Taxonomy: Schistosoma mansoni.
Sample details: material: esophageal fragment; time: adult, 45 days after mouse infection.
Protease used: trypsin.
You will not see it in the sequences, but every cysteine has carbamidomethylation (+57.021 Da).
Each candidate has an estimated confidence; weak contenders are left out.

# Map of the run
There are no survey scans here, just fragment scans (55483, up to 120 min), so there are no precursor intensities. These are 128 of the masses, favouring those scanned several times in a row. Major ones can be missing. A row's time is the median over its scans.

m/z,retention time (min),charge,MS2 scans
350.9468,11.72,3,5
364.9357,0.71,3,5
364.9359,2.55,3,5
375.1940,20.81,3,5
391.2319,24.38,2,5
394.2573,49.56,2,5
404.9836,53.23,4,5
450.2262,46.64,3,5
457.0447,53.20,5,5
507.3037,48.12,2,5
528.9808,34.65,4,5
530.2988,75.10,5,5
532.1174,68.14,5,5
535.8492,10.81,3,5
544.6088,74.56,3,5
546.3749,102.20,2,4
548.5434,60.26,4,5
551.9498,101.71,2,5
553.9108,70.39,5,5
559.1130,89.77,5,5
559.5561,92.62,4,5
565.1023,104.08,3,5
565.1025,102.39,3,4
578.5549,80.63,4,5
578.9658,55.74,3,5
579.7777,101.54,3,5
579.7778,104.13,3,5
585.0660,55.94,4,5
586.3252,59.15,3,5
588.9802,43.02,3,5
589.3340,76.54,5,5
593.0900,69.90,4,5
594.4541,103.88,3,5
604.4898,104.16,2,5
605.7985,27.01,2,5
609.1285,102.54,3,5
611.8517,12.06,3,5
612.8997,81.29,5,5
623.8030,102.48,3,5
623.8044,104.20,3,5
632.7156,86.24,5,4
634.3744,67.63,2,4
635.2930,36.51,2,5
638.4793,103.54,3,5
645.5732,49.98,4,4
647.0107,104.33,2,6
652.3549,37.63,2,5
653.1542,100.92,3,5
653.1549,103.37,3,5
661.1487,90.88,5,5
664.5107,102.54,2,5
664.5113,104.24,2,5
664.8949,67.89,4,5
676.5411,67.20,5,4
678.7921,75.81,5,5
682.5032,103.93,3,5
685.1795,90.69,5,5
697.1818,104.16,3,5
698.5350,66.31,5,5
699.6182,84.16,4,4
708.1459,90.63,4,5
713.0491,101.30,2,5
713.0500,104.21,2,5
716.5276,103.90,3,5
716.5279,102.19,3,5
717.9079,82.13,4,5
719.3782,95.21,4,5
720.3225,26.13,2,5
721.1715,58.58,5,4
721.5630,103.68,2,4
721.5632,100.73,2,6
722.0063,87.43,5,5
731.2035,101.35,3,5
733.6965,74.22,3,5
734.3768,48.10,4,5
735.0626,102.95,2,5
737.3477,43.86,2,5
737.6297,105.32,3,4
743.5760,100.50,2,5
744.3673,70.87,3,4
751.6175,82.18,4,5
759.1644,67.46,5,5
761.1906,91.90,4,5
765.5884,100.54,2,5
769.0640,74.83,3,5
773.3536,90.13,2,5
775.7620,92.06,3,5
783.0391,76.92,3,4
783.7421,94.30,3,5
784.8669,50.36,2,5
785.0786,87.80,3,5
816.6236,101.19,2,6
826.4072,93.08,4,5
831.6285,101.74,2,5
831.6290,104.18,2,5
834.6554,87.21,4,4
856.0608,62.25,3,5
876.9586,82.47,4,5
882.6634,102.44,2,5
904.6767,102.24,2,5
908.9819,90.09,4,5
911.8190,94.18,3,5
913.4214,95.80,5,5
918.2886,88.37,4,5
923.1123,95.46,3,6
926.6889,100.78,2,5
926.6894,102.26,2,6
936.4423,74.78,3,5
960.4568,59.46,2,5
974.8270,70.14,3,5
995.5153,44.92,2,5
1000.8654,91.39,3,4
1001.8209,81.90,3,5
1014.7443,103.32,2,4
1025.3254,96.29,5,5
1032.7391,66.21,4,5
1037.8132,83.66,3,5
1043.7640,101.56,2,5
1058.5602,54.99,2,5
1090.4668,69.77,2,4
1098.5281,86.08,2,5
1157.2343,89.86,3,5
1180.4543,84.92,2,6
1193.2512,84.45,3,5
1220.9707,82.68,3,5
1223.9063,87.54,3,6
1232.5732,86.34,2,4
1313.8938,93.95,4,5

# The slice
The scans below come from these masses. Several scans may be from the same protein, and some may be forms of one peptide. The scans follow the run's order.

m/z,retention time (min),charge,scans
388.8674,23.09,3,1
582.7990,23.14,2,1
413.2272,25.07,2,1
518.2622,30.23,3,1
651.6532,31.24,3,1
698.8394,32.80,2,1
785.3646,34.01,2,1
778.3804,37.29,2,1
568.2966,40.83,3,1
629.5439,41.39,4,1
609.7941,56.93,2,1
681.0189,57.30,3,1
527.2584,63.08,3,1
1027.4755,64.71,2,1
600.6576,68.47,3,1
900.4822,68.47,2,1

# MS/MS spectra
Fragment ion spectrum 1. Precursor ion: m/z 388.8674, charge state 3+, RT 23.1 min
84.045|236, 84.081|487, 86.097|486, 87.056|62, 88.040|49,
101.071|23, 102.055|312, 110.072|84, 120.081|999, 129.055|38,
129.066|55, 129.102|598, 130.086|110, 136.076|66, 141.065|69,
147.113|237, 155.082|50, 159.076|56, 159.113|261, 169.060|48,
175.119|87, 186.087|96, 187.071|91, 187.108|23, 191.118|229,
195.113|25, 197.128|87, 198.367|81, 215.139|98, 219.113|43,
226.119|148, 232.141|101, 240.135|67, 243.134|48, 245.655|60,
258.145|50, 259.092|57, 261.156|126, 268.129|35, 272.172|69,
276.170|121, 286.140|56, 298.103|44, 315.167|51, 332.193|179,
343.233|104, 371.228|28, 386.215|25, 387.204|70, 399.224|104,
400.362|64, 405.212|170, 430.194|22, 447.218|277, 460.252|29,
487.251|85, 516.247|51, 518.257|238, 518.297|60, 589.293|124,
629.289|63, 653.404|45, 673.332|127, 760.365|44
Hits:
* FKEIEADANK (confidence 99%)
Matched peaks:
84.045: imm(E-H2O)
84.081: imm(K-NH3)
86.097: imm(L/I)
87.056: imm(N)
88.040: imm(D)
102.055: imm(E)
120.081: imm(F)
129.102: y_1-H2O
130.086: y_1-NH3
147.113: y_1
261.156: y_2
276.170: b_2
315.167: y_3-NH3
332.193: y_3
371.228: int(KEI)
387.204: b_3-H2O
405.212: b_3
430.194: y_4-NH3
447.218: y_4
518.257: y_5
518.297: b_4
629.289: y_6-H2O

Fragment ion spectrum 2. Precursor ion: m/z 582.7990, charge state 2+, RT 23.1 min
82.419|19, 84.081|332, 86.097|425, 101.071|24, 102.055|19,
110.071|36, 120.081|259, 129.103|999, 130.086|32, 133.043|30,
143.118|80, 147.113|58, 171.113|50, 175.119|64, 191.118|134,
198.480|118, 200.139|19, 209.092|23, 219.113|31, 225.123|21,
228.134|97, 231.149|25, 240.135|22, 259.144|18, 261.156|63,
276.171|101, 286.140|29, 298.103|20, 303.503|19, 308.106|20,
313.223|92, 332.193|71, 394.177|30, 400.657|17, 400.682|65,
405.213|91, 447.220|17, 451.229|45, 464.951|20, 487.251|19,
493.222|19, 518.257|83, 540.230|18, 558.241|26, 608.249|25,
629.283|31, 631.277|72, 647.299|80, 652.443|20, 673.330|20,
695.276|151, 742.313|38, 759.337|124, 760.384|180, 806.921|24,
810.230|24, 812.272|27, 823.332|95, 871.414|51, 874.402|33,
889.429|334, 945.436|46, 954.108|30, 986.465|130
The same neutral mass as scan 1, in a different charge state and at about the same time. Recurring here: that scan's b_2, b_3, y_1, y_2, y_3, y_4 and y_5.
Hits:
* FKEIEADANK (confidence 99%)
Matched peaks:
84.081: imm(K-NH3)
86.097: imm(L/I)
102.055: imm(E)
120.081: imm(F)
129.103: y_1-H2O
130.086: y_1-NH3
147.113: y_1
259.144: b_2-NH3
261.156: y_2
276.171: b_2
332.193: y_3
405.213: b_3
447.220: y_4
518.257: y_5
629.283: y_6-H2O
647.299: y_6
760.384: y_7
871.414: y_8-H2O
889.429: y_8
Likely also present: IGGIQSDNM(ox)GR, 2+, precursor 582.28. Ions: b_2 171.113, y_1 175.119, b_3 228.134, y_4 493.222, y_5 608.249, y_6 695.276, y_7 823.332

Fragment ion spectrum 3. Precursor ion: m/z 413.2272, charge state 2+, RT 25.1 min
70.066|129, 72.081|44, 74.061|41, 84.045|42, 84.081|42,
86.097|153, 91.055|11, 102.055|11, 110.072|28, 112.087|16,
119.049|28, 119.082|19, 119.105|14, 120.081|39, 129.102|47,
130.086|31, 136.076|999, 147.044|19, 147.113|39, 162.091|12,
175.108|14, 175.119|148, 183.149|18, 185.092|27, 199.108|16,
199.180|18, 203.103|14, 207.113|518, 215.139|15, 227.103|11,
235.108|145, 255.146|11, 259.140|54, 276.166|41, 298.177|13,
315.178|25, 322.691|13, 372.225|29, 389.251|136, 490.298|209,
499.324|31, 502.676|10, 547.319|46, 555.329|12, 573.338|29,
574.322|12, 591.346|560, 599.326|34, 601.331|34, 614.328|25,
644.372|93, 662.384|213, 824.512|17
Hits:
* YATTLTR (confidence 99%)
Matched peaks:
74.061: imm(T)
86.097: imm(L/I)
112.087: imm(R-NH3)
136.076: imm(Y)
175.108: int(TT-CO)
175.119: y_1
185.092: int(TT-H2O)
203.103: int(TT)
207.113: a_2
215.139: int(TL)
235.108: b_2
259.140: y_2-NH3
276.166: y_2
322.691: y_6-H2O 2+
372.225: y_3-NH3
389.251: y_3
490.298: y_4
573.338: y_5-H2O
574.322: y_5-NH3
591.346: y_5
644.372: y_6-H2O
662.384: y_6

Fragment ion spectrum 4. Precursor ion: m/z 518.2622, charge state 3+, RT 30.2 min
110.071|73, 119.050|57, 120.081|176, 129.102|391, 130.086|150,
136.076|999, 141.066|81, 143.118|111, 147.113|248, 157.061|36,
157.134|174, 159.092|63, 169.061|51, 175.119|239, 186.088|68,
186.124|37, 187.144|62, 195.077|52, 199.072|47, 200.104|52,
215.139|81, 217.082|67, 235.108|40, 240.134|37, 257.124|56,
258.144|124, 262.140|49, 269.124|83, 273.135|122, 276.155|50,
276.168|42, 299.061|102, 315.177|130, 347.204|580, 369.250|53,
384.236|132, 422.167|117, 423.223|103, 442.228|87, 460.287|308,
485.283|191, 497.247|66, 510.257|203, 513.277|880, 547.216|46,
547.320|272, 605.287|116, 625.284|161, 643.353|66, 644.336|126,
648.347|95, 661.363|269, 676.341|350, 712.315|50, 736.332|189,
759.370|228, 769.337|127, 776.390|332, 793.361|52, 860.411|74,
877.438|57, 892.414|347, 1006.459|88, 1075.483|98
Hits:
* RLNEYTDNSIATR (confidence 99%)
Matched peaks:
136.076: imm(Y)
175.119: y_1
199.072: int(TD-H2O)
217.082: int(TD)
276.168: y_2
347.204: y_3
384.236: b_3
460.287: y_4
485.283: a_4
513.277: b_4
547.320: y_5
643.353: y_6-H2O
644.336: y_6-NH3
648.347: a_5
661.363: y_6
676.341: b_5
776.390: y_7
860.411: y_8-NH3
877.438: y_8
892.414: b_7
1006.459: b_8
1075.483: b_9-H2O

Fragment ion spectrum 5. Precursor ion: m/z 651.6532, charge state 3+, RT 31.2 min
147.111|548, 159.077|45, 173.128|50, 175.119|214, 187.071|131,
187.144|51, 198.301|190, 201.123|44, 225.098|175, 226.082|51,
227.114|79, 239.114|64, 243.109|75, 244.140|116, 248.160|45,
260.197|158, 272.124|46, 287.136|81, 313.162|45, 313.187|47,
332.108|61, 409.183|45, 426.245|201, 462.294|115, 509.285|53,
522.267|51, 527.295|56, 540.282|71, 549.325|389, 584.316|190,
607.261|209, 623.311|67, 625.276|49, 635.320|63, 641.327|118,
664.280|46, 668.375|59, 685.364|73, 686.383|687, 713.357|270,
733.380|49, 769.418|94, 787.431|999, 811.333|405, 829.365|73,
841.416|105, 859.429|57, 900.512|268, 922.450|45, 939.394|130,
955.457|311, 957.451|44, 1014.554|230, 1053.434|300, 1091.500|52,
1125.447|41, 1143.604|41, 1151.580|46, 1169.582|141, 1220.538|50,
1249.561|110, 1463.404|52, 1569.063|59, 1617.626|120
Hits:
* SRS(ph)LTGEQNLTHSTTLK (confidence 98%)
Matched peaks:
147.111: y_1
159.077: int(TG)
187.071: int(GE)
225.098: int(HS)
227.114: b_2-NH3
239.114: int(TH)
243.109: int(QN)
244.140: b_2
260.197: y_2
313.162: b_3-H3PO4
426.245: b_4-H3PO4
462.294: y_4
527.295: b_5-H3PO4
549.325: y_5
584.316: b_6-H3PO4
607.261: b_5-H2O
625.276: b_5
664.280: b_6-H2O
668.375: y_6-H2O
686.383: y_6
713.357: b_7-H3PO4
769.418: y_7-H2O
787.431: y_7
811.333: b_7
841.416: b_8-H3PO4
900.512: y_8
939.394: b_8
955.457: b_9-H3PO4
1014.554: y_9
1053.434: b_9
1169.582: b_11-H3PO4
1249.561: b_11-H2O

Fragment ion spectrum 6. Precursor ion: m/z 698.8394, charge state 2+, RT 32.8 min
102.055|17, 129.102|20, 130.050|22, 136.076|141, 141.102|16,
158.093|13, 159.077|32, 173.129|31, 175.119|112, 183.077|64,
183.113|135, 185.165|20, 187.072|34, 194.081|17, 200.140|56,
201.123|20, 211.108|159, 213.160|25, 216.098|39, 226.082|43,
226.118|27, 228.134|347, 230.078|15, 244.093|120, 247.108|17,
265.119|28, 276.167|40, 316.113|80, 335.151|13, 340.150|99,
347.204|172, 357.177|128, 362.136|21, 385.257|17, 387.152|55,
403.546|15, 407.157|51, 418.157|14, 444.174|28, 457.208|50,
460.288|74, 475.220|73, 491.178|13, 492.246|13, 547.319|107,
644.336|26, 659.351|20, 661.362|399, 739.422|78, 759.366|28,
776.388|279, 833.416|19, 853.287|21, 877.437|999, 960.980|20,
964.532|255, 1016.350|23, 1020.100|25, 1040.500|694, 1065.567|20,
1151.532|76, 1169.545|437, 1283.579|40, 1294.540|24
Against scan 4, this peptide measures about 156.10 Da lighter. Recurring here: that scan's y_1, y_2, y_3, y_4, y_5, y_6, y_7 and y_8. Shifted by that mass: scan 4's b_3 to 228.134 (b_2 here), b_4 to 357.177 (b_3 here).
Hits:
* LNEYTDNSIATR (confidence 99%)
Matched peaks:
102.055: imm(E)
136.076: imm(Y)
158.093: y_1-NH3
173.129: int(SI-CO)
175.119: y_1
183.113: int(SI-H2O)
200.140: a_2
201.123: int(SI)
211.108: b_2-NH3
216.098: int(NE-CO)
226.082: int(NE-H2O)
228.134: b_2
230.078: int(DN)
244.093: int(NE)
247.108: int(YT-H2O)
265.119: int(YT)
276.167: y_2
340.150: b_3-NH3
347.204: y_3
357.177: b_3
407.157: int(NEY)
418.157: int(TDNS)
460.288: y_4
547.319: y_5
644.336: y_6-NH3
661.362: y_6
759.366: y_7-NH3
776.388: y_7
877.437: y_8
1040.500: y_9
1151.532: y_10-H2O
1169.545: y_10
1283.579: y_11

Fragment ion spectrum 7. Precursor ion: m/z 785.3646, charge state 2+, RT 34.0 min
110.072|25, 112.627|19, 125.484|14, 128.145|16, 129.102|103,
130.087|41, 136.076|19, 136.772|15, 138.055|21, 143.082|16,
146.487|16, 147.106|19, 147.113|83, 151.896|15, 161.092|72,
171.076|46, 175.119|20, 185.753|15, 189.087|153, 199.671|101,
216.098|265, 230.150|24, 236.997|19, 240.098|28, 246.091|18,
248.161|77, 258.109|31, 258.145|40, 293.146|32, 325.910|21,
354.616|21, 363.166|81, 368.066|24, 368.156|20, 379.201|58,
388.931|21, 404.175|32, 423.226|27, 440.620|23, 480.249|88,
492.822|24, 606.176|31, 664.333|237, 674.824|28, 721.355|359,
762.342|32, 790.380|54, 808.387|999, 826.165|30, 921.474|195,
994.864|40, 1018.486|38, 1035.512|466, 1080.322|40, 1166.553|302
Hits:
* TSSQMNISGPSTMTK (confidence 99%)
Matched peaks:
129.102: y_1-H2O
130.087: y_1-NH3
147.113: y_1
161.092: a_2
171.076: b_2-H2O
189.087: b_2
216.098: int(SQ)
230.150: y_2-H2O
246.091: int(MN)
248.161: y_2
258.109: b_3-H2O
258.145: int(ISG)
379.201: y_3
404.175: b_4
480.249: y_4
664.333: y_6
721.355: y_7
762.342: b_7
790.380: y_8-H2O
808.387: y_8
921.474: y_9
1018.486: y_10-NH3
1035.512: y_10
1166.553: y_11

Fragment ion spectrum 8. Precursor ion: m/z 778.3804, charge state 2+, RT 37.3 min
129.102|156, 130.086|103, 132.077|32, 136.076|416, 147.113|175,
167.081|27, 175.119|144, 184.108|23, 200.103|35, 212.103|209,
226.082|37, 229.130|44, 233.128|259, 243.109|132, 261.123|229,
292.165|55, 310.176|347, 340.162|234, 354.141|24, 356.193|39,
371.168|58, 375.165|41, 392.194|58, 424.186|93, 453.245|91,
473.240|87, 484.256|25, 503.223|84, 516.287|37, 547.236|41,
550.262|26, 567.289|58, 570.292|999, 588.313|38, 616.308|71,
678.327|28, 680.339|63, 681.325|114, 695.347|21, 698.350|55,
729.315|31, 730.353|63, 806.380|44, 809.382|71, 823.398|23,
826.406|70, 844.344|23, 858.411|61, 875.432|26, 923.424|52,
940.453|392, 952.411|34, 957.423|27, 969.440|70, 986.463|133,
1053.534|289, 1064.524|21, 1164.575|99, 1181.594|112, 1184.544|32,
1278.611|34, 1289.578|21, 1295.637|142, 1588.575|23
Hits:
* YPNQLNQQPYYK (confidence 98%)
Matched peaks:
129.102: y_1-H2O
130.086: y_1-NH3
136.076: imm(Y)
147.113: y_1
184.108: int(PN-CO)
212.103: int(PN)
233.128: a_2
243.109: int(NQ)
261.123: b_2
292.165: y_2-H2O
310.176: y_2
340.162: int(PNQ)
356.193: int(NQL)
371.168: int(NQQ)
375.165: b_3
424.186: int(PYY)
453.245: int(PNQL)
473.240: y_3
503.223: b_4
567.289: int(PNQLN)
570.292: y_4
588.313: a_5
616.308: b_5
681.325: y_5-NH3
695.347: int(PNQLNQ)
698.350: y_5
730.353: b_6
809.382: y_6-NH3
826.406: y_6
858.411: b_7
923.424: y_7-NH3
940.453: y_7
969.440: b_8-NH3
986.463: b_8
1053.534: y_8
1164.575: y_9-NH3
1181.594: y_9
1278.611: y_10-NH3
1295.637: y_10

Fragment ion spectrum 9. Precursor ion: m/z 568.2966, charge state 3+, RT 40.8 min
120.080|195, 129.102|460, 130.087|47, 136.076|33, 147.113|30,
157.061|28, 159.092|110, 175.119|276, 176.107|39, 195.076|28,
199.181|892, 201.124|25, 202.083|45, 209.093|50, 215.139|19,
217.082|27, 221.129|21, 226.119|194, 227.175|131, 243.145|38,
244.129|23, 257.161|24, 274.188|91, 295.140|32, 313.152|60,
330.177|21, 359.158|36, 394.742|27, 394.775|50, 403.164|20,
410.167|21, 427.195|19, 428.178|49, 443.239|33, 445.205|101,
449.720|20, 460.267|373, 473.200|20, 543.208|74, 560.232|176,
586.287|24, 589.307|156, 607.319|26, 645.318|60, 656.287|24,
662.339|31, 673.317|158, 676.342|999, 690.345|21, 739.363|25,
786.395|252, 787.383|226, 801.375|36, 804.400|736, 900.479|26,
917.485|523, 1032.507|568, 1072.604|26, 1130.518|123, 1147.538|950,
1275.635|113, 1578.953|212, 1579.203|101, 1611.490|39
Hits:
* IISNKDDIQSEWVR (confidence 99%)
Matched peaks:
159.092: imm(W)
175.119: y_1
199.181: a_2
201.124: int(IS)
202.083: int(SN)
217.082: int(SE)
227.175: b_2
243.145: int(NK)
244.129: int(KD)
257.161: y_2-NH3
274.188: y_2
330.177: int(SNK)
359.158: int(KDD)
403.164: int(SEW)
443.239: y_3-NH3
445.205: int(SNKD)
460.267: y_3
473.200: int(NKDD)
589.307: y_4
676.342: y_5
786.395: b_7
804.400: y_6
917.485: y_7
1032.507: y_8
1130.518: y_9-NH3
1147.538: y_9
1275.635: y_10

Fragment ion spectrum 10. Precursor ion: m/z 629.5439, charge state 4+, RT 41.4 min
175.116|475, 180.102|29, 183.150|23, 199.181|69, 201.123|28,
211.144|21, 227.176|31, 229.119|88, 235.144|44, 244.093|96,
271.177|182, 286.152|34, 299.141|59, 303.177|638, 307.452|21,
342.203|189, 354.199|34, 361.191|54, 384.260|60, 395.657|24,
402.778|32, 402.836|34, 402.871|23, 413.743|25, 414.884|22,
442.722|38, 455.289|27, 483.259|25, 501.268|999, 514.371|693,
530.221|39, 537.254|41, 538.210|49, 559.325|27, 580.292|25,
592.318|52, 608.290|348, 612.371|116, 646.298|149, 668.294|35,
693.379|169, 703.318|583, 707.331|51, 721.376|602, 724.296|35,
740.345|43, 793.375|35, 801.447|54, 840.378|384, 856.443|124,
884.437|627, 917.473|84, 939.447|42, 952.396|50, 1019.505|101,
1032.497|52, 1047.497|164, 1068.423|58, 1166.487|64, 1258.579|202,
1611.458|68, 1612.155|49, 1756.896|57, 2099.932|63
Hits:
* HRNEALYYVDSGGNVHGPMDQR (confidence 99%)
Matched peaks:
175.116: y_1
244.093: int(NE)
286.152: y_2-NH3
303.177: y_2
361.191: b_6 2+
442.722: b_7 2+
537.254: b_4
580.292: a_5
608.290: b_5
646.298: y_5
693.379: a_6
703.318: y_6
721.376: b_6
793.375: y_21 3+
840.378: y_7
856.443: a_7
884.437: b_7
939.447: y_8
1019.505: a_8
1047.497: b_8

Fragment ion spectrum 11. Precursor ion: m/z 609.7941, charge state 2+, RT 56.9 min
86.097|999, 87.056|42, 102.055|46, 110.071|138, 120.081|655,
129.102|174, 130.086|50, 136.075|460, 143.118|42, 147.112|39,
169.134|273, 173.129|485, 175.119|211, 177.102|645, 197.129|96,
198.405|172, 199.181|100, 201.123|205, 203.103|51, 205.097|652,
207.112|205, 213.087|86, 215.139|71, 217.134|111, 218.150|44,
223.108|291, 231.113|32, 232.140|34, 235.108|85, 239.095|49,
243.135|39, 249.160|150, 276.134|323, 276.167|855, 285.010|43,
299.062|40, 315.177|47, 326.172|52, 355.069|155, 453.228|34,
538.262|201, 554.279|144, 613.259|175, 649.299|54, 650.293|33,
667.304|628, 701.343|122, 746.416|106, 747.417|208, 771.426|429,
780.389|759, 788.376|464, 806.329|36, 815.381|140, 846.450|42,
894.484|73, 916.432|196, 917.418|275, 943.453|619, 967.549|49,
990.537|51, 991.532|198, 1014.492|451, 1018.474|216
Hits:
* GFAYIEFDTR (confidence 99%)
Matched peaks:
86.097: imm(L/I)
102.055: imm(E)
120.081: imm(F)
136.075: imm(Y)
175.119: y_1
177.102: a_2
205.097: b_2
207.112: int(AY-CO)
215.139: int(IE-CO)
235.108: int(AY)
243.135: int(IE)
276.134: b_3
276.167: y_2
538.262: y_4
649.299: y_5-H2O
667.304: y_5
780.389: y_6
943.453: y_7
1014.492: y_8

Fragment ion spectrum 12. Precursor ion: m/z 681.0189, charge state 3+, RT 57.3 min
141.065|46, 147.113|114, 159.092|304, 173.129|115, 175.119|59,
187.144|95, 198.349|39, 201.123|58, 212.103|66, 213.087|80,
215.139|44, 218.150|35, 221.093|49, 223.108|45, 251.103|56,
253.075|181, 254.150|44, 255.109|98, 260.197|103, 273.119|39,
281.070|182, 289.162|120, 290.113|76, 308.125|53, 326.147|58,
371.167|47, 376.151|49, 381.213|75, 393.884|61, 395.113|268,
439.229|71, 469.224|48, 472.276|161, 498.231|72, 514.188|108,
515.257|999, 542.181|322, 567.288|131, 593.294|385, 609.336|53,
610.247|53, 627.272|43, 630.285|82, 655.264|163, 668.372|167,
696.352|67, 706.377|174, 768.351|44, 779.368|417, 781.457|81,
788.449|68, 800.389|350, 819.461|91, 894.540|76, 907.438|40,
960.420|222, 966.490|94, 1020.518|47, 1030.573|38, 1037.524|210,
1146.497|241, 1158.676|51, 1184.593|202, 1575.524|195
Hits:
* TIKPNNLLWCGLDPENR via the M+1 peak (confidence 99%)
Matched peaks:
159.092: imm(W)
175.119: y_1
187.144: a_2
215.139: b_2
289.162: y_2
326.147: int(PNN)
439.229: int(PNNL)
498.231: y_4-NH3
515.257: y_4
630.285: y_5
668.372: b_6
781.457: b_7
800.389: y_7
894.540: b_8
960.420: y_8
1020.518: precursor 2+
1146.497: y_9

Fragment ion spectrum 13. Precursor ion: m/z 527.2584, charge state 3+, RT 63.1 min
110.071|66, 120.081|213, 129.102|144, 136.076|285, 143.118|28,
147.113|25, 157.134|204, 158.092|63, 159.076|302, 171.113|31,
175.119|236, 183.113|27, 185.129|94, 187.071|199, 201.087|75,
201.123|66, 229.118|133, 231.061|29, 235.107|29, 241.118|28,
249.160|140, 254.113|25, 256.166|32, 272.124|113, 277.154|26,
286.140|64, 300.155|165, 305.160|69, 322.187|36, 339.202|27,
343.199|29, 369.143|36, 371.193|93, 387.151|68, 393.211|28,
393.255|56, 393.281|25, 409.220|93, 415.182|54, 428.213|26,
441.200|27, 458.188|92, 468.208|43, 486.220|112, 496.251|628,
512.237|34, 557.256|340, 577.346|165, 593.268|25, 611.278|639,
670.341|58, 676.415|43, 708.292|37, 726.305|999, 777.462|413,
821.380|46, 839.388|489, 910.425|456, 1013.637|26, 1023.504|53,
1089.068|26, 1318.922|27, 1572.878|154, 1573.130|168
Hits:
* DAVEAAIALDDSSFR (confidence 99%)
Matched peaks:
120.081: imm(F)
143.118: int(AV-CO)
157.134: int(AI-CO)
158.092: y_1-NH3
159.076: a_2
171.113: int(AV)
175.119: y_1
185.129: int(AI)
187.071: b_2
201.087: int(EA)
201.123: int(VE-CO)
229.118: int(VE)
231.061: int(DD)
235.107: int(SF)
254.113: int(EAA-H2O)
256.166: int(AAI)
272.124: int(EAA)
286.140: b_3
300.155: int(AVE)
305.160: y_2-NH3
322.187: y_2
371.193: int(AVEA)
409.220: y_3
415.182: b_4
468.208: b_5-H2O
486.220: b_5
496.251: y_4
557.256: b_6
593.268: y_5-H2O
611.278: y_5
670.341: b_7
708.292: y_6-H2O
726.305: y_6
821.380: y_7-H2O
839.388: y_7
910.425: y_8
1023.504: y_9

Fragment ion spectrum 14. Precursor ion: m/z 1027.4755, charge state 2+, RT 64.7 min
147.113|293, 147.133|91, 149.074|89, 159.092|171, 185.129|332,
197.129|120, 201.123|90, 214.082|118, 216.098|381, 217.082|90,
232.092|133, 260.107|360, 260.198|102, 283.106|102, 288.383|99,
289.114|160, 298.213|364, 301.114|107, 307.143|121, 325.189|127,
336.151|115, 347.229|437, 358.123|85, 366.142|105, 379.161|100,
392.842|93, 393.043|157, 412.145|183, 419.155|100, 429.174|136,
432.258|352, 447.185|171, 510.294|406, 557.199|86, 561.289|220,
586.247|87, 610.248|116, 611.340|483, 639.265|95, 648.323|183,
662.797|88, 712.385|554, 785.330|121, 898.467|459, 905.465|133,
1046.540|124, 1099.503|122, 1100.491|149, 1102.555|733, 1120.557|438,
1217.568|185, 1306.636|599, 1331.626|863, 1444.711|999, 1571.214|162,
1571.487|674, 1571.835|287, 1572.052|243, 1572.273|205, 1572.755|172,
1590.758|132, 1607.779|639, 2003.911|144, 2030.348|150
Hits:
* SGSSQYLNDGFWTTYSLK (confidence 99%)
Matched peaks:
147.113: y_1
159.092: imm(W)
201.123: int(SL)
214.082: b_3-H2O
216.098: int(SQ)
232.092: b_3
260.198: y_2
301.114: b_4-H2O
347.229: y_3
379.161: int(SQY)
429.174: b_5-H2O
447.185: b_5
510.294: y_4
610.248: b_6
611.340: y_5
712.385: y_6
898.467: y_7
1102.555: y_9
1331.626: y_11
1444.711: y_12
1590.758: y_13-NH3
1607.779: y_13

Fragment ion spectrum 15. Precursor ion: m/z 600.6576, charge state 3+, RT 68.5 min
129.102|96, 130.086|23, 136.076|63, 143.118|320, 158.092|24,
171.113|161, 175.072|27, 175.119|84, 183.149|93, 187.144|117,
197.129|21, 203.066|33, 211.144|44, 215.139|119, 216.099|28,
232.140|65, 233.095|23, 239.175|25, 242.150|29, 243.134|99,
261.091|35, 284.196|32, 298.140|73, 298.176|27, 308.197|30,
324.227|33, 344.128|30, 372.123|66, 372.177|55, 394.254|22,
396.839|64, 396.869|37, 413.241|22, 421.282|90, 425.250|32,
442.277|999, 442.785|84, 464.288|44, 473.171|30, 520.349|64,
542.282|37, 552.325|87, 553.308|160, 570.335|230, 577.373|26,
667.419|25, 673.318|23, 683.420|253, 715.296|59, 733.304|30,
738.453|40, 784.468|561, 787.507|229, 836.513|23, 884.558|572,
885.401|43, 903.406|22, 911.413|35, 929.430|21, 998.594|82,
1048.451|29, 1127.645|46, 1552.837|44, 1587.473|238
Hits:
* AVLEEMETITLQPIGR (confidence 99%)
Matched peaks:
143.118: a_2
158.092: y_1-NH3
171.113: b_2
175.119: y_1
183.149: int(PI-CO)
187.144: int(TI-CO)
197.129: int(TI-H2O)
211.144: int(PI)
215.139: int(TI)
232.140: y_2
233.095: int(EM-CO)
242.150: int(LQ)
243.134: int(LE)
261.091: int(EM)
284.196: b_3
372.177: int(LEE)
413.241: b_4
425.250: y_4-NH3
442.277: y_4
542.282: b_5
553.308: y_5-NH3
570.335: y_5
673.318: b_6
683.420: y_6
784.468: y_7
885.401: b_8-H2O
903.406: b_8
998.594: y_9
1127.645: y_10
Likely also present: DSIPPLIVFAK, 2+, precursor 600.36. Ions: b_2 203.066, y_4 464.288, y_5 577.373, y_7 787.507, y_8 884.558

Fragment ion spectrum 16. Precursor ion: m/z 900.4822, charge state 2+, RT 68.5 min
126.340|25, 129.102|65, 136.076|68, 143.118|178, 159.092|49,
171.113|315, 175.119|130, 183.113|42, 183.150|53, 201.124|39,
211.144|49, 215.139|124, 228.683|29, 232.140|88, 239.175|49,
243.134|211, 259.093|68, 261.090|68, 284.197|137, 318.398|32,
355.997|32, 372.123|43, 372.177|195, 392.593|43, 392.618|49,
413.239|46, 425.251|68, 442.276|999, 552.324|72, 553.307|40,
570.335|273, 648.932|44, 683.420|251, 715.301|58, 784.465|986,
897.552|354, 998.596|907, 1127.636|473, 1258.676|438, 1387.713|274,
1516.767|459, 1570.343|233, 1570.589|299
The same neutral mass as scan 15, in a different charge state and at about the same time. Shared peaks include scan 15's y_1, y_2, y_4, y_5, y_6, y_7, y_9 and y_10.
Hits:
* AVLEEMETITLQPIGR (confidence 99%)
Matched peaks:
143.118: a_2
171.113: b_2
175.119: y_1
183.150: int(PI-CO)
211.144: int(PI)
215.139: int(TI)
232.140: y_2
243.134: int(LE)
259.093: int(EE)
261.090: int(EM)
284.197: b_3
372.177: int(LEE)
413.239: b_4
425.251: y_4-NH3
442.276: y_4
553.307: y_5-NH3
570.335: y_5
683.420: y_6
784.465: y_7
897.552: y_8
998.596: y_9
1127.636: y_10
1258.676: y_11
1387.713: y_12
1516.767: y_13

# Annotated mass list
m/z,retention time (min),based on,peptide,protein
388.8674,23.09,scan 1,FKEIEADANK,Putative polyadenylate binding protein (G4VPZ5)
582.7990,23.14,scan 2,FKEIEADANK,Putative polyadenylate binding protein (G4VPZ5)
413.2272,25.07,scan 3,YATTLTR,SH2 domain-containing protein (A0A5K4F5P4)
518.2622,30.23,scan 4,RLNEYTDNSIATR,SH2 domain-containing protein (A0A5K4F5P4)
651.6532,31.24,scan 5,SRS(ph)LTGEQNLTHSTTLK,SH2 domain-containing protein (A0A5K4F5P4)
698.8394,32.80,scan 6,LNEYTDNSIATR,SH2 domain-containing protein (A0A5K4F5P4)
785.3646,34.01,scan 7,TSSQMNISGPSTMTK,SH2 domain-containing protein (A0A5K4F5P4)
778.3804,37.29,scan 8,YPNQLNQQPYYK,SH2 domain-containing protein (A0A5K4F5P4)
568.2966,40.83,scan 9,IISNKDDIQSEWVR,SH2 domain-containing protein (A0A5K4F5P4)
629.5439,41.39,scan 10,HRNEALYYVDSGGNVHGPMDQR,SH2 domain-containing protein (A0A5K4F5P4)
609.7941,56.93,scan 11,GFAYIEFDTR,Putative polyadenylate binding protein (G4VPZ5)
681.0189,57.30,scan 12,TIKPNNLLWCGLDPENR via the M+1 peak,SH2 domain-containing protein (A0A5K4F5P4)
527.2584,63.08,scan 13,DAVEAAIALDDSSFR,Putative polyadenylate binding protein (G4VPZ5)
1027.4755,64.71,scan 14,SGSSQYLNDGFWTTYSLK,SH2 domain-containing protein (A0A5K4F5P4)
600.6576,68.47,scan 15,AVLEEMETITLQPIGR,SH2 domain-containing protein (A0A5K4F5P4)
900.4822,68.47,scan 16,AVLEEMETITLQPIGR,SH2 domain-containing protein (A0A5K4F5P4)

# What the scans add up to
- Scans 1, 2, 11 and 13: 3 peptides of Putative polyadenylate binding protein (G4VPZ5). These scans cover residues 45-54 and 137-161 of its 223 residues.
- Scans 3, 4, 5, 6, 7, 8, 9, 10, 12, 14, 15 and 16: 11 peptides of SH2 domain-containing protein (A0A5K4F5P4). These scans cover residues 48-69, 126-150, 190-196, 269-285, 290-307, 325-339, 400-415, 734-747 and 905-921 of its 983 residues.